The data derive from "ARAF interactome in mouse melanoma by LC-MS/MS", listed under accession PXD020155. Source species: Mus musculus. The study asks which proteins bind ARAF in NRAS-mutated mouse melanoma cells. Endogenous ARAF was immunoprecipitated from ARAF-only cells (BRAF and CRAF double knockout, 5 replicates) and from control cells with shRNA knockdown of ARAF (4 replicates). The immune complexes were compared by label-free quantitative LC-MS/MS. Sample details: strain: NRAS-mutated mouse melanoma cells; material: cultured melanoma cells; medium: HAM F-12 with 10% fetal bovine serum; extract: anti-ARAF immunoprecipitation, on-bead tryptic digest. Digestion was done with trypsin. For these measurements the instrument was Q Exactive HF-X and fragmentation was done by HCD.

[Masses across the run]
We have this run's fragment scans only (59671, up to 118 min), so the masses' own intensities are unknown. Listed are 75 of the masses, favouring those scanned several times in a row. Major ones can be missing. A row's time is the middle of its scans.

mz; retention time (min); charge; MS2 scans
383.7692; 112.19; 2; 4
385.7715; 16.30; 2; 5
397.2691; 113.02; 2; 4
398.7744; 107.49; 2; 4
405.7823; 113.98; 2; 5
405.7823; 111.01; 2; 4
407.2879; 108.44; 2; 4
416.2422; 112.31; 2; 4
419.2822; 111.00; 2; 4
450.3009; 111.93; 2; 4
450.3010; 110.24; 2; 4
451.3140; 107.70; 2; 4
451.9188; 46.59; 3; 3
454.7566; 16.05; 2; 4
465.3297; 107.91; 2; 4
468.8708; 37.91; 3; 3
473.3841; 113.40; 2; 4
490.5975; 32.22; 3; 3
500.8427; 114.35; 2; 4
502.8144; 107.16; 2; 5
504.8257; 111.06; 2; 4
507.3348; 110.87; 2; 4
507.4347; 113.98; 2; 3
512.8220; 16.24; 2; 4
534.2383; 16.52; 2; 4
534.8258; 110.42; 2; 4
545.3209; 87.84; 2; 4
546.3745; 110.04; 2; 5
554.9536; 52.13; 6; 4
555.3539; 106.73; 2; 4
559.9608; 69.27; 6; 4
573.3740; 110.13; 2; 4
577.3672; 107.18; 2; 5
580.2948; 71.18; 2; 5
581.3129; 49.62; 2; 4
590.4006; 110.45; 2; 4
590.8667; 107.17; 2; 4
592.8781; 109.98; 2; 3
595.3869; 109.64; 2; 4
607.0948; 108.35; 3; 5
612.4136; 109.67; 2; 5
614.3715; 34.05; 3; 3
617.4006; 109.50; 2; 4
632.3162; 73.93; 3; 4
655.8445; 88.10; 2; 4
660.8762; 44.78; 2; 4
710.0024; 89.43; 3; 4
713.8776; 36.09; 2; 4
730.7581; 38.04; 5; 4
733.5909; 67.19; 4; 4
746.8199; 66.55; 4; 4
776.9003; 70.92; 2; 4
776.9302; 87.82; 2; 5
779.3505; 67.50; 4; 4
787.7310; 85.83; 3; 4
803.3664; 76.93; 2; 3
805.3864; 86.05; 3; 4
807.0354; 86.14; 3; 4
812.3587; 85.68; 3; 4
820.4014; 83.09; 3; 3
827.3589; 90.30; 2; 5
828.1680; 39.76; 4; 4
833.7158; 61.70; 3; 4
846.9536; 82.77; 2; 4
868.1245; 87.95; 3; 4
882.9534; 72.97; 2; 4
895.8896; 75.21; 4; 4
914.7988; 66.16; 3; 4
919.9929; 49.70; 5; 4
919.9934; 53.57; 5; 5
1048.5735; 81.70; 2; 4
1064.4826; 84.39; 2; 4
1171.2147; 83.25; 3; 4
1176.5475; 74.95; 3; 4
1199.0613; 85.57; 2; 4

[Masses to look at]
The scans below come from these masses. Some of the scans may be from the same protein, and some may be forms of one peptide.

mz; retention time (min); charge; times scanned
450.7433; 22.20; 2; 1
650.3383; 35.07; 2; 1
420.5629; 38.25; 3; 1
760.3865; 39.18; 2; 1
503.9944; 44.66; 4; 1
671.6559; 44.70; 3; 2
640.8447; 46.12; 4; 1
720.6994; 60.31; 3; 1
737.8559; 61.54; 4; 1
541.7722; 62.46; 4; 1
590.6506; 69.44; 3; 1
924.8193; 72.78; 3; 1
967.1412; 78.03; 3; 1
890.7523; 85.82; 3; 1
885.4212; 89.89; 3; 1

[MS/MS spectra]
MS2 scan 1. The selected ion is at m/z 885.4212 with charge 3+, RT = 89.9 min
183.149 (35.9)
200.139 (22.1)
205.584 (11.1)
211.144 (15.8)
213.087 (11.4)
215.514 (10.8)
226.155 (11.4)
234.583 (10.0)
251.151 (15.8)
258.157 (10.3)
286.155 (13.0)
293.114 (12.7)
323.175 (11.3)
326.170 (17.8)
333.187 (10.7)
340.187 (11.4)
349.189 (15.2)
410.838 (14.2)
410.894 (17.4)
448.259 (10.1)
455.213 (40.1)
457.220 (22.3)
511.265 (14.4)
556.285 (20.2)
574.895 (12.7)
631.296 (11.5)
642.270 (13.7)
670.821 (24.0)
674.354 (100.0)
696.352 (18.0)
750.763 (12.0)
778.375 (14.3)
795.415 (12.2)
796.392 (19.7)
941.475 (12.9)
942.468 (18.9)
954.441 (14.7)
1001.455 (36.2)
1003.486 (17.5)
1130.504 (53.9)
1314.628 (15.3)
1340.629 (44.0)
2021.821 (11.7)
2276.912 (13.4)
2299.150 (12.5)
Ranking: {"VWGNVGTVEWADPIEDPDPEVMAK": "90%"}
Matched peaks: {"349.19": "y3", "448.26": "y4", "674.35": "y6", "1001.46": "y9", "1130.50": "y10", "1340.63": "y12", "670.82": "y12++", "286.16": "b2", "457.22": "b4", "556.29": "b5", "942.47": "b9", "1314.63": "b12", "200.14": "y2-H2O", "696.35": "b7-H2O", "795.42": "b8-H2O", "796.39": "b8-NH3", "258.16": "a2", "183.15": "internal PI-CO", "211.14": "internal PI", "213.09": "internal DP", "326.17": "internal DPI", "340.19": "internal PIE", "455.21": "internal DPIE"}

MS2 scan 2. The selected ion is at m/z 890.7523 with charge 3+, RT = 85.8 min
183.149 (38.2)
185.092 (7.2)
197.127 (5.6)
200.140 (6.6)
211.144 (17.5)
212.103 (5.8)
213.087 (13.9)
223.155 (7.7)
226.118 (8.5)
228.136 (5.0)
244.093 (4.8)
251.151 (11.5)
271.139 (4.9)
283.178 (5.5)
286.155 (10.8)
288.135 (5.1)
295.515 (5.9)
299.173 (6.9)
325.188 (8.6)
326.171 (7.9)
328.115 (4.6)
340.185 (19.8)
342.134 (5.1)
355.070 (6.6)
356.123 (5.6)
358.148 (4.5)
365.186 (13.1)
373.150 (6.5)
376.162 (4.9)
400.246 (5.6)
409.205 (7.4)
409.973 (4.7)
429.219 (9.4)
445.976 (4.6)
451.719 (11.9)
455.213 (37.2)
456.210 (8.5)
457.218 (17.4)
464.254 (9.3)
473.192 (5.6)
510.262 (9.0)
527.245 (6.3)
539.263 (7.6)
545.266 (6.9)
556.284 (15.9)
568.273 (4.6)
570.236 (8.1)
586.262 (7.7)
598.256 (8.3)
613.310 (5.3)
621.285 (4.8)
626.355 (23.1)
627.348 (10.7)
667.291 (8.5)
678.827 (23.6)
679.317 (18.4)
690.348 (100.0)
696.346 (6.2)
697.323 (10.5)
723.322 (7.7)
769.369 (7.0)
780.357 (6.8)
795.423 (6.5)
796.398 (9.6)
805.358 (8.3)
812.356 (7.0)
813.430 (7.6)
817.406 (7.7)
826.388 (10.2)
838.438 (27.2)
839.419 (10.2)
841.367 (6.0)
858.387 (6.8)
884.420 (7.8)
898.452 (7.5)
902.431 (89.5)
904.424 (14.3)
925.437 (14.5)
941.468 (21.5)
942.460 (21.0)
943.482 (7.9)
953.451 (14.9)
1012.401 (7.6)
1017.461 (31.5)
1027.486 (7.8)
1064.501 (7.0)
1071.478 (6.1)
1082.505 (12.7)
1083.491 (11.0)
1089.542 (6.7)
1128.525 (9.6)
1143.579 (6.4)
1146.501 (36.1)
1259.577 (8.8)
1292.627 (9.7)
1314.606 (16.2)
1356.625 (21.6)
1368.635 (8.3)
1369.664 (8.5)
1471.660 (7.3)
Against scan 1, this peptide measures about 15.99 Da heavier. The peaks in common include scan 1's b2, b4, b5, b9 and b12. Moved by the same mass: that scan's y3 to 365.19, y4 to 464.25, y6 to 690.35, y9 to 1017.46, y10 to 1146.50.
Ranking: {"VWGNVGTVEWADPIEDPDPEVM(+15.99)AK": "99%"}
Matched peaks: {"365.19": "y3", "464.25": "y4", "690.35": "y6", "902.43": "y8", "451.72": "y8++", "1017.46": "y9", "1146.50": "y10", "1259.58": "y11", "1356.63": "y12", "678.83": "y12++", "1471.66": "y13", "286.16": "b2", "457.22": "b4", "556.28": "b5", "613.31": "b6", "813.43": "b8", "942.46": "b9", "1314.61": "b12", "200.14": "y2-H2O", "626.36": "y6-CH4SO", "884.42": "y8-H2O", "953.45": "y9-CH4SO", "1082.51": "y10-CH4SO", "621.29": "y11-H2O++", "539.26": "b5-NH3", "696.35": "b7-H2O", "697.32": "b7-NH3", "795.42": "b8-H2O", "796.40": "b8-NH3", "925.44": "b9-NH3", "183.15": "internal PI-CO", "185.09": "internal DP-CO", "211.14": "internal PI", "213.09": "internal DP", "271.14": "internal GNV", "326.17": "internal DPI", "328.12": "internal DPD", "340.19": "internal PIE", "358.15": "internal WGN", "373.15": "internal WAD", "455.21": "internal DPIE", "667.29": "internal PIEDPD"}

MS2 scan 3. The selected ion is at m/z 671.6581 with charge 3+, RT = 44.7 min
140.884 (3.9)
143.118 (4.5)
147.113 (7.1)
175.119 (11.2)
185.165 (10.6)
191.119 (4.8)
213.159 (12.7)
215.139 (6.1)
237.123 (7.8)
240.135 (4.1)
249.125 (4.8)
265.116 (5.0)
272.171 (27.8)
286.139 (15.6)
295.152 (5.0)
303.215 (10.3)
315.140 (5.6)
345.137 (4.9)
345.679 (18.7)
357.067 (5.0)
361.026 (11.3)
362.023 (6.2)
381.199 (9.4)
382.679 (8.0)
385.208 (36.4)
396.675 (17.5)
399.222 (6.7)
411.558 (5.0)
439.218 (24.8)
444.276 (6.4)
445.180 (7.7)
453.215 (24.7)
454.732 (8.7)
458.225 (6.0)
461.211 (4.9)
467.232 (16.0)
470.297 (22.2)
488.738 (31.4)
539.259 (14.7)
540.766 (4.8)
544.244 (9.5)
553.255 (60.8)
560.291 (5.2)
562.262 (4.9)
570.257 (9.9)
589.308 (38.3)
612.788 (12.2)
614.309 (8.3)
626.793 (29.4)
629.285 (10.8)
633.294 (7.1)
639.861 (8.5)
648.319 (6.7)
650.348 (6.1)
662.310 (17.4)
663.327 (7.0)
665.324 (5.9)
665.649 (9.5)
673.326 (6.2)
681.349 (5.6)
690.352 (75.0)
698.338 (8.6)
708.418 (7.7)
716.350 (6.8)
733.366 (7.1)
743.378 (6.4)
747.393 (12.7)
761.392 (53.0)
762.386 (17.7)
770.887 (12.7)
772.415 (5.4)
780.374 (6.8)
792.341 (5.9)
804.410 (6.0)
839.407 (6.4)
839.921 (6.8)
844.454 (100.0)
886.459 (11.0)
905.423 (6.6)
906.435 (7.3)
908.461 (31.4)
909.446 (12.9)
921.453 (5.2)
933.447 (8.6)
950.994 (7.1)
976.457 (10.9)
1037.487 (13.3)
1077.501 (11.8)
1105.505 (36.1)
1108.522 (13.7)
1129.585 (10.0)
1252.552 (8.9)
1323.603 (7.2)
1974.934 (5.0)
Ranking: {"GDYHRYLAEFATGNDRK": "99%"}
Matched peaks: {"147.11": "y1", "303.22": "y2", "589.31": "y5", "295.15": "y5++", "690.35": "y6", "345.68": "y6++", "761.39": "y7", "381.20": "y7++", "908.46": "y8", "454.73": "y8++", "1037.49": "y9", "1108.52": "y10", "770.89": "y13++", "614.31": "y15+++", "629.29": "b5", "315.14": "b5++", "792.34": "b6", "396.68": "b6++", "905.42": "b7", "453.22": "b7++", "976.46": "b8", "488.74": "b8++", "1105.51": "b9", "553.26": "b9++", "1252.55": "b10", "626.79": "b10++", "1323.60": "b11", "662.31": "b11++", "673.33": "y6-NH3", "743.38": "y7-H2O", "762.39": "y13-NH3++", "544.24": "b9-H2O++", "665.65": "parent-H2O+++"}

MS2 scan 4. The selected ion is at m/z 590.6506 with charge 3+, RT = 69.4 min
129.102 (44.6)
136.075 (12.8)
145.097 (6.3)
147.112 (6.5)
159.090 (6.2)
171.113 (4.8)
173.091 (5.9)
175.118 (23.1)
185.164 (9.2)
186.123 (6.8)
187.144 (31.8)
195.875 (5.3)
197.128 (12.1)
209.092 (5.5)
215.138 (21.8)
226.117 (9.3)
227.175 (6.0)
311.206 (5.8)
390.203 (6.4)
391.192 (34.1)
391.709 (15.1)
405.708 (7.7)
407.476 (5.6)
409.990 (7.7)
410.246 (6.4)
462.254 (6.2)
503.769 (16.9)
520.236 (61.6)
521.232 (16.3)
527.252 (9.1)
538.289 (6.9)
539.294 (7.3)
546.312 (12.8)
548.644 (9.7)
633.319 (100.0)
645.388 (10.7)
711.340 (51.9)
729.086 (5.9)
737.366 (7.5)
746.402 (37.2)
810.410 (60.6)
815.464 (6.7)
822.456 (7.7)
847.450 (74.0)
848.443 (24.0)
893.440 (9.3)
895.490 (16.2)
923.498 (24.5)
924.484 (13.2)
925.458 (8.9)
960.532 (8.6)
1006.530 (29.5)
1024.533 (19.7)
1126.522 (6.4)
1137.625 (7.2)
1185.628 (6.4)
Ranking: {"GPVREGDVLTLLESER": "99%"}
Matched peaks: {"175.12": "y1", "391.19": "y3", "520.24": "y4", "633.32": "y5", "746.40": "y6", "847.45": "y7", "960.53": "y8", "410.25": "b4", "539.29": "b5", "711.34": "b7", "810.41": "b8", "405.71": "b8++", "923.50": "b9", "462.25": "b9++", "1024.53": "b10", "1137.63": "b11", "848.44": "y15-NH3++", "1006.53": "b10-H2O", "503.77": "b10-H2O++", "187.14": "internal LT-CO", "197.13": "internal PV", "215.14": "internal LT", "227.18": "internal LL"}

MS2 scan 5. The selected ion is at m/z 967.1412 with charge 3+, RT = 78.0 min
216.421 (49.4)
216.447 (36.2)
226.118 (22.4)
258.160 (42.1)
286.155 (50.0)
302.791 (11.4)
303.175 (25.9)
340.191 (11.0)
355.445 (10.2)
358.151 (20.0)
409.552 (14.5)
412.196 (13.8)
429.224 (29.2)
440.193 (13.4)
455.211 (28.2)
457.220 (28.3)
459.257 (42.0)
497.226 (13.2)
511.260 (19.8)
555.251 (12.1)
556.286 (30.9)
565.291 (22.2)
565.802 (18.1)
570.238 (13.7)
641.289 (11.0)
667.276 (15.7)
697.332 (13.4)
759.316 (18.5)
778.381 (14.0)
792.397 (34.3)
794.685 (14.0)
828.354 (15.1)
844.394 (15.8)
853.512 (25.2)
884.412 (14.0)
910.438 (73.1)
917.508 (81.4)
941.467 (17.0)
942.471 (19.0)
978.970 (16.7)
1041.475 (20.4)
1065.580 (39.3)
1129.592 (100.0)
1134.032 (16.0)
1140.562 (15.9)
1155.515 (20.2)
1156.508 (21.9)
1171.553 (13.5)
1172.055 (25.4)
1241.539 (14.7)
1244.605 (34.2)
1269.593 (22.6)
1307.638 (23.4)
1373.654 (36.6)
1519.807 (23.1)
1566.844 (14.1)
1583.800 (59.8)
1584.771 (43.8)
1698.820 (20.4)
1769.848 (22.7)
Ranking: {"VWGNVGTVEWADPIEDPDPEVM(+15.99)AKVK selected as M+2": "85%"}
Matched peaks: {"917.51": "y8", "459.26": "y8++", "1129.59": "y10", "565.29": "y10++", "1244.61": "y11", "1373.65": "y12", "1583.80": "y14", "792.40": "y14++", "1698.82": "y15", "1769.85": "y16", "1171.55": "y21++", "286.16": "b2", "457.22": "b4", "556.29": "b5", "942.47": "b9", "853.51": "y8-CH4SO", "1134.03": "y20-H2O++", "1269.59": "y23-NH3++", "440.19": "b4-NH3", "697.33": "b7-NH3", "258.16": "a2", "429.22": "a4", "358.15": "internal WGN", "455.21": "internal DPIE", "1172.06": "y21++ M+1"}

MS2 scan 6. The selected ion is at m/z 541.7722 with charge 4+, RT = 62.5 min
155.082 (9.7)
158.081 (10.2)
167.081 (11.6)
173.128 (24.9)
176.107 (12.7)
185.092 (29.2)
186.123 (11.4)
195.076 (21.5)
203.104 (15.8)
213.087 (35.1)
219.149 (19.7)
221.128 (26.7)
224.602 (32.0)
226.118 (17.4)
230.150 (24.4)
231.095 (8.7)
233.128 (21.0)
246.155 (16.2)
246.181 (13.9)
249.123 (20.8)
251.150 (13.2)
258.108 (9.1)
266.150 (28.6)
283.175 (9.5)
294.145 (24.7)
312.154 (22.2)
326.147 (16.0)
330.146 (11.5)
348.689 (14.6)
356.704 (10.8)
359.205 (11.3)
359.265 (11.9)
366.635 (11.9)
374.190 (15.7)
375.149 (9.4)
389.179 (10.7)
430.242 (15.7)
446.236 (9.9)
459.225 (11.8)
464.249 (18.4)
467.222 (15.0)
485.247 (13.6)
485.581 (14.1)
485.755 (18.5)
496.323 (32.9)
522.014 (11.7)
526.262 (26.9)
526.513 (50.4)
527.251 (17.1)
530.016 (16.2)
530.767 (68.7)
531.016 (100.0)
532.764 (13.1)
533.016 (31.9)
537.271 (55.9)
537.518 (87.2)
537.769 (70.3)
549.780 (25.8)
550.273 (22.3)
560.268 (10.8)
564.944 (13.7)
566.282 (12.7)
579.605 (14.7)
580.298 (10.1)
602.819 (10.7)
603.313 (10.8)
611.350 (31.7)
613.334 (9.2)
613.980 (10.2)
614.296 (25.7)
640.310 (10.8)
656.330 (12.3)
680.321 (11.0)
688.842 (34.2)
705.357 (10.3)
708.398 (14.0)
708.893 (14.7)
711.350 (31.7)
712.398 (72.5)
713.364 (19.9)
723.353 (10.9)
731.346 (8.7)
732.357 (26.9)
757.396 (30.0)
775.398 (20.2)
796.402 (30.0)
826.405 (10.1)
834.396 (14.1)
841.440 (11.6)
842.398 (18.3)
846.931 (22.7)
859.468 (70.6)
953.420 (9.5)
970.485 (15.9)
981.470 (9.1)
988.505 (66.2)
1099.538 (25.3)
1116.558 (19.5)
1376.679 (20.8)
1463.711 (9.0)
Ranking: unidentified

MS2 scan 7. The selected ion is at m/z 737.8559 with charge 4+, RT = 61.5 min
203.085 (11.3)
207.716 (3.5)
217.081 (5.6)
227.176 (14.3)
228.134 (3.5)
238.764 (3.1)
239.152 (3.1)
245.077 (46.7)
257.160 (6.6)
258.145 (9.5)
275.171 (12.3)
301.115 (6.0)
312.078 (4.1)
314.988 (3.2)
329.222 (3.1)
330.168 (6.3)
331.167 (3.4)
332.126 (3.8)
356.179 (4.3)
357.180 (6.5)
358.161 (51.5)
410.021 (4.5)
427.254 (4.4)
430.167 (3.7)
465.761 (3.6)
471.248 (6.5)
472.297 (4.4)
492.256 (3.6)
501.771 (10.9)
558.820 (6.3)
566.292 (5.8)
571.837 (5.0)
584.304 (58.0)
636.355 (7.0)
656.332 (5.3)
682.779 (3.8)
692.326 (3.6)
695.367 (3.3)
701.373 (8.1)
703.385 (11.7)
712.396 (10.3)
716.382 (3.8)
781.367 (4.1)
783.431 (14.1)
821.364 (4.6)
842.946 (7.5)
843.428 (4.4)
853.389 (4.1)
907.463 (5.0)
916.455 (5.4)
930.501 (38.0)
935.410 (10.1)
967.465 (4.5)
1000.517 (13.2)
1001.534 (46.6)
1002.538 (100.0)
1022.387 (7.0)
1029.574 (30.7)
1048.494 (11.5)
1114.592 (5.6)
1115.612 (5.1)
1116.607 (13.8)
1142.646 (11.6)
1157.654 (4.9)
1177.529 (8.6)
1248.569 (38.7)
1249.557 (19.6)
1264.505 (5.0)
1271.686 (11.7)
Ranking: {"AMEEM(+15.99)NGKDLEGENIEIVFAKPPDQK": "98%"}
Matched peaks: {"275.17": "y2", "584.30": "y5", "712.40": "y6", "783.43": "y7", "930.50": "y8", "465.76": "y8++", "1029.57": "y9", "1142.65": "y10", "571.84": "y10++", "1271.69": "y11", "636.36": "y11++", "842.95": "y15++", "907.46": "y16++", "203.09": "b2", "332.13": "b3", "1022.39": "b9", "1264.51": "b11", "257.16": "y2-H2O", "258.15": "y2-NH3", "566.29": "y5-H2O", "695.37": "y6-NH3", "301.12": "internal GEN", "358.16": "internal DLE"}

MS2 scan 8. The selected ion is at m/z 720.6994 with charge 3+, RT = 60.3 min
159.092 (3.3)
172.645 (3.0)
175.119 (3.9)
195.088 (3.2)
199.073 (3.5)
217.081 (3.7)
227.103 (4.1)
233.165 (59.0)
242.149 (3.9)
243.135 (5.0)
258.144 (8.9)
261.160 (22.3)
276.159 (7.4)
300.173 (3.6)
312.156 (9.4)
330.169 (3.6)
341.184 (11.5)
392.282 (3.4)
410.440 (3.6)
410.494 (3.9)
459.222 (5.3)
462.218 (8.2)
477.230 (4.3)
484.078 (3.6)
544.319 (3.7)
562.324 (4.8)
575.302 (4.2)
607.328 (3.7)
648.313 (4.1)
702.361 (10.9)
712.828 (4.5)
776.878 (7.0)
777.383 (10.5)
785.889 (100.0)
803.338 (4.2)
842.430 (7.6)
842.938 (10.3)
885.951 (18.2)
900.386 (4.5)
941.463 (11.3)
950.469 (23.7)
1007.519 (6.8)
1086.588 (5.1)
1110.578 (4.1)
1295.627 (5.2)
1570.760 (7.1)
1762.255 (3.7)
Ranking: {"FLESLPEEEQQRVLGEEK": "90%"}
Matched peaks: {"276.16": "y2", "462.22": "y4", "575.30": "y5", "1086.59": "y9", "1570.76": "y13", "785.89": "y13++", "842.43": "y14++", "885.95": "y15++", "950.47": "y16++", "261.16": "b2", "477.23": "b4", "258.14": "y2-H2O", "776.88": "y13-H2O++", "777.38": "y13-NH3++", "941.46": "y16-H2O++", "459.22": "b4-H2O", "233.17": "a2", "199.07": "internal ES-H2O", "217.08": "internal ES", "227.10": "internal PE", "243.14": "internal LE", "842.94": "y14++ M+1"}

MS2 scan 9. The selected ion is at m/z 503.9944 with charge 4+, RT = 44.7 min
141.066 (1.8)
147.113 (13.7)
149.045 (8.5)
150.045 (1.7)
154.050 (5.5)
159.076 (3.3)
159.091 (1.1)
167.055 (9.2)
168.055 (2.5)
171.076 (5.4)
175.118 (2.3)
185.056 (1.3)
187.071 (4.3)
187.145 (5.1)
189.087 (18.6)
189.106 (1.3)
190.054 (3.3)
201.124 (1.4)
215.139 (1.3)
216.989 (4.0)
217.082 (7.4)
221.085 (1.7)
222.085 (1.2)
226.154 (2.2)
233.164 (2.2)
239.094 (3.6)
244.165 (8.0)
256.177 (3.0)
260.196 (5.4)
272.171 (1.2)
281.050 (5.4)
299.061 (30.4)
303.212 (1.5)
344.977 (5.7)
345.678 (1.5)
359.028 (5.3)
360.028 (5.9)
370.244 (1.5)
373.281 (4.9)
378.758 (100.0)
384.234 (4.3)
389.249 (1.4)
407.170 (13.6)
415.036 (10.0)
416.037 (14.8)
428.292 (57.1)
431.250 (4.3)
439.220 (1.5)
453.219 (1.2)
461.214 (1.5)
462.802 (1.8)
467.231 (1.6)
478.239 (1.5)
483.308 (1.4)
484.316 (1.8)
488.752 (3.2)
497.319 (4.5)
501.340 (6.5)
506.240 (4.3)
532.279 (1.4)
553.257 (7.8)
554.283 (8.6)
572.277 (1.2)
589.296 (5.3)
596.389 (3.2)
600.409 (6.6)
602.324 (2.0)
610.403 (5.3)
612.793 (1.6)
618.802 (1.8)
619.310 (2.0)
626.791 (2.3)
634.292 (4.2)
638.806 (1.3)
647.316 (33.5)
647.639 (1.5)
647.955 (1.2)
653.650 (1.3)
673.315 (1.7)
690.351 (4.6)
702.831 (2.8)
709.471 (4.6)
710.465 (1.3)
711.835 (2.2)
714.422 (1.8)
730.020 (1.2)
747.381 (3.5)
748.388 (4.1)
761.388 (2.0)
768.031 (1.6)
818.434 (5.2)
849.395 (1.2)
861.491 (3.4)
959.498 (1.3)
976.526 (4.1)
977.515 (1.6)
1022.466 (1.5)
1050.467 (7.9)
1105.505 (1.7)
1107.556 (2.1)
The same neutral mass as scan 3, in a different charge state and at about the same time. Shared peaks include scan 3's b9++, b10++, y1, y2, y5, y6, y6++ and y7.
Ranking: {"GDYHRYLAEFATGNDRK": "90%"}
Matched peaks: {"147.11": "y1", "303.21": "y2", "532.28": "y4", "589.30": "y5", "690.35": "y6", "345.68": "y6++", "761.39": "y7", "453.22": "b7++", "1105.51": "b9", "553.26": "b9++", "626.79": "b10++", "572.28": "y5-NH3"}
Probable second peptide in the scan: SEGEMDFLRSNPK [z=3] - b2 217.08, y2 244.17, y6 714.42, y7 861.49, y8 976.53, y9 1107.56

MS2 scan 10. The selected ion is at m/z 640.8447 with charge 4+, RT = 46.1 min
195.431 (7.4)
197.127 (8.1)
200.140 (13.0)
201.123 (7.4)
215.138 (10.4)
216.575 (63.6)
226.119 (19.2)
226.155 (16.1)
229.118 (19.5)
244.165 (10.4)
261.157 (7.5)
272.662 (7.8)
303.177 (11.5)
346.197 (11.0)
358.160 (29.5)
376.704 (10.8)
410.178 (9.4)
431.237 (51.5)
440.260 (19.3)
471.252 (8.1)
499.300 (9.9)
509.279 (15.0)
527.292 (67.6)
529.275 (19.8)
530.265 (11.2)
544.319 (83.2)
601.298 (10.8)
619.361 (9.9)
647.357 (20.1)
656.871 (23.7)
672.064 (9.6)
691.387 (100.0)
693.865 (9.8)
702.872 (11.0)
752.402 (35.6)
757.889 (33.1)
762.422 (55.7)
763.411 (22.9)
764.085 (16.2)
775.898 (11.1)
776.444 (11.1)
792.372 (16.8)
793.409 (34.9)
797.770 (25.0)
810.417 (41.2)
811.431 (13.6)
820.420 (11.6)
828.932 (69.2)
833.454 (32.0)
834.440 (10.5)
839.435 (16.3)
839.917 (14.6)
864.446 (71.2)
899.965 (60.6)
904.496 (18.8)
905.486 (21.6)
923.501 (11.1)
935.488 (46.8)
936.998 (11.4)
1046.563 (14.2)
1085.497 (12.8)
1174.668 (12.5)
Ranking: {"RSPVSPQLQQQHQAAAAAFLQQR": "99%"}
Matched peaks: {"303.18": "y2", "431.24": "y3", "544.32": "y4", "272.66": "y4++", "691.39": "y5", "346.20": "y5++", "762.42": "y6", "833.45": "y7", "904.50": "y8", "1046.56": "y10", "440.26": "b4", "527.29": "b5", "752.40": "b7", "376.70": "b7++", "693.87": "b12++", "757.89": "b13++", "793.41": "b14++", "529.28": "b14+++", "828.93": "b15++", "864.45": "b16++", "899.97": "b17++", "935.49": "b18++", "775.90": "y14-NH3++", "839.92": "y15-NH3++", "509.28": "b5-H2O", "820.42": "b15-NH3++", "499.30": "a5", "197.13": "internal PV", "226.12": "internal PQ", "261.16": "internal FL"}
Probable second peptide in the scan: LDELYGTWRK [z=2] - b2 229.12, b3 358.16, y5 647.36, b7 792.37, y7 923.50

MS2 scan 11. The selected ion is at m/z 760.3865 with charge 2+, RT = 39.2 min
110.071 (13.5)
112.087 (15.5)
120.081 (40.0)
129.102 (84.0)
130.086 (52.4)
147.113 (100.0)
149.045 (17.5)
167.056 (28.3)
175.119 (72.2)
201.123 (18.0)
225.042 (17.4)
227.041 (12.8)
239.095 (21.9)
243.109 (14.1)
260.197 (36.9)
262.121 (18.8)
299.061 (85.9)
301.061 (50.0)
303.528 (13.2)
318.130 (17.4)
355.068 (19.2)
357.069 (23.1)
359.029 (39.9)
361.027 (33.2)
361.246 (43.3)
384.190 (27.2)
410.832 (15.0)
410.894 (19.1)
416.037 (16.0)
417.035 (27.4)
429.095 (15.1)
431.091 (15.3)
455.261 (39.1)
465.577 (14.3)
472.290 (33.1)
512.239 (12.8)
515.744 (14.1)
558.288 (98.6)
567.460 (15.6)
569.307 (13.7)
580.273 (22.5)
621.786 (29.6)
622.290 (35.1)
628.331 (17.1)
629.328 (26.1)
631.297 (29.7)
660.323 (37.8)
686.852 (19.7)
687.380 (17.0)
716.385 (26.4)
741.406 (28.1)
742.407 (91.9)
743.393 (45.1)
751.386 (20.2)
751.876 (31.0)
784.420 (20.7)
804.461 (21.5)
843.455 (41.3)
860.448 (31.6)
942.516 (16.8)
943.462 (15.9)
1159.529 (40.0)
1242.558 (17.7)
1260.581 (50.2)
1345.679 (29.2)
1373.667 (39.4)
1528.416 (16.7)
Ranking: {"FNQNRPWSETIK": "99%"}
Matched peaks: {"147.11": "y1", "260.20": "y2", "361.25": "y3", "860.45": "y7", "686.85": "y11++", "262.12": "b2", "660.32": "b5", "943.46": "b7", "515.74": "b8++", "1159.53": "b9", "580.27": "b9++", "1260.58": "b10", "1373.67": "b11", "129.10": "y1-H2O", "130.09": "y1-NH3", "1242.56": "b10-H2O", "621.79": "b10-H2O++", "622.29": "b10-NH3++", "751.39": "parent-H2O++", "751.88": "parent-NH3++", "318.13": "internal SET", "112.09": "immonium R-NH3", "120.08": "immonium F"}

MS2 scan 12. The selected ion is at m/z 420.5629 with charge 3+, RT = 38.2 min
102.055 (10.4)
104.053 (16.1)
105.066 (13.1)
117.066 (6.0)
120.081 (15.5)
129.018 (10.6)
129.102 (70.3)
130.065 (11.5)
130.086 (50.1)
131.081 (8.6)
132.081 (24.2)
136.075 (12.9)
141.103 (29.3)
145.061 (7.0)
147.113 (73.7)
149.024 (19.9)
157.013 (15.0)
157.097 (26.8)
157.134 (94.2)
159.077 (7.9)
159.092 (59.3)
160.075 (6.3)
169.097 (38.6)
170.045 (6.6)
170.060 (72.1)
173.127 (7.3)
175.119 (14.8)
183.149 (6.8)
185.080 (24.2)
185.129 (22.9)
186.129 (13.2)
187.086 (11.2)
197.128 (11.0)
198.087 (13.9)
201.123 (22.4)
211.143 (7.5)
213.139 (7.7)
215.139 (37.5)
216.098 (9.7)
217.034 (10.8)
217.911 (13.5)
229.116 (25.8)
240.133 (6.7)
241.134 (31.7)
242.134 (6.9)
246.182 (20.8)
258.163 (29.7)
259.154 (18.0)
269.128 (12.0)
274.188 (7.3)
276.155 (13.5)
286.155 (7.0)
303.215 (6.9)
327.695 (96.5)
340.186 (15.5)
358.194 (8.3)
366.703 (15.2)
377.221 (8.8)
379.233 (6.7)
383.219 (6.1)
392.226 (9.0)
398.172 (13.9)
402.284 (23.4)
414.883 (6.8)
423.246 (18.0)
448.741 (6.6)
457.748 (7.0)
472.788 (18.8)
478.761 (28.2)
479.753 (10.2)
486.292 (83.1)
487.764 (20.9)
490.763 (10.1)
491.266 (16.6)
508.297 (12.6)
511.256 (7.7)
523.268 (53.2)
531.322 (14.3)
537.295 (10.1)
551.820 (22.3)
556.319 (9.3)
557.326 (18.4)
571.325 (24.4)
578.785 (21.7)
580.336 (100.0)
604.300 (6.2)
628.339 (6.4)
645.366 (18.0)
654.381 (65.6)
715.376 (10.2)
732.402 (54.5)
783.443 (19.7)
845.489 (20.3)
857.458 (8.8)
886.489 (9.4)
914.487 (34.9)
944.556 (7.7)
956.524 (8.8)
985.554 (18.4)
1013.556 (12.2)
Ranking: {"WVEISNEVRK": "99%"}
Matched peaks: {"147.11": "y1", "303.22": "y2", "402.28": "y3", "531.32": "y4", "645.37": "y5", "732.40": "y6", "366.70": "y6++", "845.49": "y7", "423.25": "y7++", "487.76": "y8++", "537.30": "y9++", "286.16": "b2", "129.10": "y1-H2O", "130.09": "y1-NH3", "628.34": "y5-NH3", "715.38": "y6-NH3", "358.19": "y6-NH3++", "956.52": "y8-H2O", "478.76": "y8-H2O++", "258.16": "a2", "414.88": "parent-NH3+++", "102.06": "immonium E", "159.09": "immonium W"}

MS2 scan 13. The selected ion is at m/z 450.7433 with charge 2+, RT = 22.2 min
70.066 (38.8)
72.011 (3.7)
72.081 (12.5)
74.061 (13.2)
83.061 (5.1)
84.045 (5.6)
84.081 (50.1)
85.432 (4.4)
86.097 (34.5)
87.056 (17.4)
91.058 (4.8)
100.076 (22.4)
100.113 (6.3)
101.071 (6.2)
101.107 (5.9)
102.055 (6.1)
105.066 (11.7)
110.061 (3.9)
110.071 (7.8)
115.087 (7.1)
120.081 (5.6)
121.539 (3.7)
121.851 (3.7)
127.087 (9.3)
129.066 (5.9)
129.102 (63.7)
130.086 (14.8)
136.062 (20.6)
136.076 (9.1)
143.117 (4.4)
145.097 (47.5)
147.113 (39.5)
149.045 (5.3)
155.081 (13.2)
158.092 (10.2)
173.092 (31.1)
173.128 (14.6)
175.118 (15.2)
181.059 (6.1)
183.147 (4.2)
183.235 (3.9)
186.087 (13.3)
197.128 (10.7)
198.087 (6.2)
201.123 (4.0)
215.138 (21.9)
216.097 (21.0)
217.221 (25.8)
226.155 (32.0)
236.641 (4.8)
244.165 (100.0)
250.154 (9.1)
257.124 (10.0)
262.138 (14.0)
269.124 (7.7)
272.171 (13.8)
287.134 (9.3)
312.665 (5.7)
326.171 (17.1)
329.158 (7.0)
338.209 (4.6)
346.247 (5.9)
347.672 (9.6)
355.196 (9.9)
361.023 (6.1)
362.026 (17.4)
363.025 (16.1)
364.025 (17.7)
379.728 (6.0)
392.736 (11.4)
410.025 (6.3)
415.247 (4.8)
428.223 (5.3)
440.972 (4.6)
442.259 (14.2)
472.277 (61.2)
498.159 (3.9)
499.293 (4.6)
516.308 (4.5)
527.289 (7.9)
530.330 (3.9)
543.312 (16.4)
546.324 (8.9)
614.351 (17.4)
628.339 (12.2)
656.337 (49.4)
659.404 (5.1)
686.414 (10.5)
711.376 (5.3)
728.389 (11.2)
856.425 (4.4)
Ranking: {"ATNAAPLDK": "99%"}
Matched peaks: {"147.11": "y1", "262.14": "y2", "472.28": "y4", "236.64": "y4++", "543.31": "y5", "614.35": "y6", "728.39": "y7", "173.09": "b2", "287.13": "b3", "129.10": "y1-H2O", "130.09": "y1-NH3", "711.38": "y7-NH3", "155.08": "b2-H2O", "269.12": "b3-H2O", "145.10": "a2", "257.12": "internal NAA", "326.17": "internal PLD", "70.07": "immonium P", "74.06": "immonium T", "84.08": "immonium K-NH3", "86.10": "immonium L/I", "87.06": "immonium N", "101.11": "immonium K"}

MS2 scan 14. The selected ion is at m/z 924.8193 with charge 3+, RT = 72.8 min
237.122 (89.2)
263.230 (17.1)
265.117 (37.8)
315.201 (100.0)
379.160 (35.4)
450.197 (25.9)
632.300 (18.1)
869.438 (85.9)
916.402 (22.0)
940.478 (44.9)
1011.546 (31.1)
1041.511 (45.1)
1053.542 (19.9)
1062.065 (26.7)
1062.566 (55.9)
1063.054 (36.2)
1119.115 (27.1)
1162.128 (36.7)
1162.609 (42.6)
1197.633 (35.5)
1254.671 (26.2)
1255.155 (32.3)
Ranking: {"TYNASITLQQQLKELTAPDENVPAK": "90%"}
Matched peaks: {"315.20": "y3", "869.44": "y8", "940.48": "y9", "1041.51": "y10", "1011.55": "y18++", "1062.07": "y19++", "1162.13": "y21++", "1197.63": "y22++", "1254.67": "y23++", "265.12": "b2", "379.16": "b3", "450.20": "b4", "1053.54": "y19-NH3++", "632.30": "b6-H2O", "237.12": "a2", "1062.57": "y19++ M+1"}

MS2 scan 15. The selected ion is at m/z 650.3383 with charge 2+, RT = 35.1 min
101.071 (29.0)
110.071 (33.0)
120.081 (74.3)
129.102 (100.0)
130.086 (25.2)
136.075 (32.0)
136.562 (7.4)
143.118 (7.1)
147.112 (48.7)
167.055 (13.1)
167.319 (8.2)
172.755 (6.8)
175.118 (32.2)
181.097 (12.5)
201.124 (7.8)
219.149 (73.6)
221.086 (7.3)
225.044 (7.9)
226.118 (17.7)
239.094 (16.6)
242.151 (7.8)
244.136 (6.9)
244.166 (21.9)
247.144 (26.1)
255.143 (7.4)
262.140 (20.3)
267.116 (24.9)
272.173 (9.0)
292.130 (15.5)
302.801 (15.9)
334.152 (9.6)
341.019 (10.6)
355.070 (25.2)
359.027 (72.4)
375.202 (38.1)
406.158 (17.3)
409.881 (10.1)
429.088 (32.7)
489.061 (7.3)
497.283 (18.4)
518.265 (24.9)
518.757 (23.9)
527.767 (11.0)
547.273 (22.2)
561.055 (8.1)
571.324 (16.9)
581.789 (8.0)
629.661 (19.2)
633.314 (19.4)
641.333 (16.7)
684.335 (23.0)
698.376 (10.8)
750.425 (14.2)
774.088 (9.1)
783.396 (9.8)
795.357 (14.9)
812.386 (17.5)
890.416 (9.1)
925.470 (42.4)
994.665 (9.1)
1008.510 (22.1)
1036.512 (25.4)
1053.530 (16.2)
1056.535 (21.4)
Ranking: {"FVQLQHGDIDK": "99%"}
Matched peaks: {"147.11": "y1", "262.14": "y2", "547.27": "y5", "684.34": "y6", "812.39": "y7", "1053.53": "y9", "247.14": "b2", "375.20": "b3", "129.10": "y1-H2O", "130.09": "y1-NH3", "334.15": "y6-NH3++", "795.36": "y7-NH3", "1036.51": "y9-NH3", "518.27": "y9-H2O++", "518.76": "y9-NH3++", "219.15": "a2", "641.33": "parent-H2O++", "242.15": "internal QL", "101.07": "immonium Q", "110.07": "immonium H", "120.08": "immonium F"}

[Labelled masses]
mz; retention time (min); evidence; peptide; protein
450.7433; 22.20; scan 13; ATNAAPLDK; Med1
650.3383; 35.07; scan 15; FVQLQHGDIDK; Cpeb2
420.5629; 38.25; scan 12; WVEISNEVRK; Ubtf
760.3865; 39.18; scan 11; FNQNRPWSETIK; Med1
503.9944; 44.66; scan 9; GDYHRYLAEFATGNDRK; Ywhae
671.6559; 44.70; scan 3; GDYHRYLAEFATGNDRK; Ywhae
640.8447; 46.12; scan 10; RSPVSPQLQQQHQAAAAAFLQQR; Cpeb2
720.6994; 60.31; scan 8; FLESLPEEEQQRVLGEEK; Ubtf
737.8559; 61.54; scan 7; AMEEM(+15.99)NGKDLEGENIEIVFAKPPDQK; Syncrip
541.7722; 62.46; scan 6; no label; -
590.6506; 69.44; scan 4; GPVREGDVLTLLESER; Rps28
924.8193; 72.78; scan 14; TYNASITLQQQLKELTAPDENVPAK; Top1
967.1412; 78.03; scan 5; VWGNVGTVEWADPIEDPDPEVM(+15.99)AKVK selected as M+2; Syncrip
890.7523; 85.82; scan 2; VWGNVGTVEWADPIEDPDPEVM(+15.99)AK; Syncrip
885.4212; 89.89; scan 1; VWGNVGTVEWADPIEDPDPEVMAK; Syncrip

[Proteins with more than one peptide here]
- Scans 1, 2, 5 and 7: 3 peptides of Heterogeneous nuclear ribonucleoprotein Q (Syncrip, Q7TMK9). These scans cover residues 313-338 and 387-412 of its 623 residues.
- Scans 8 and 12: 2 peptides of Nucleolar transcription factor 1 (Ubtf, P25976). These scans cover residues 72-81 and 361-378 of its 765 residues.
- Scans 10 and 15: 2 peptides of Cytoplasmic polyadenylation element-binding protein 2 (Cpeb2, Q812E0). These scans cover residues 20-42 and 435-445 of its 521 residues.
- Scans 11 and 13: 2 peptides of Mediator of RNA polymerase II transcription subunit 1 (Med1, Q925J9). These scans cover residues 27-38 and 194-202 of its 1575 residues.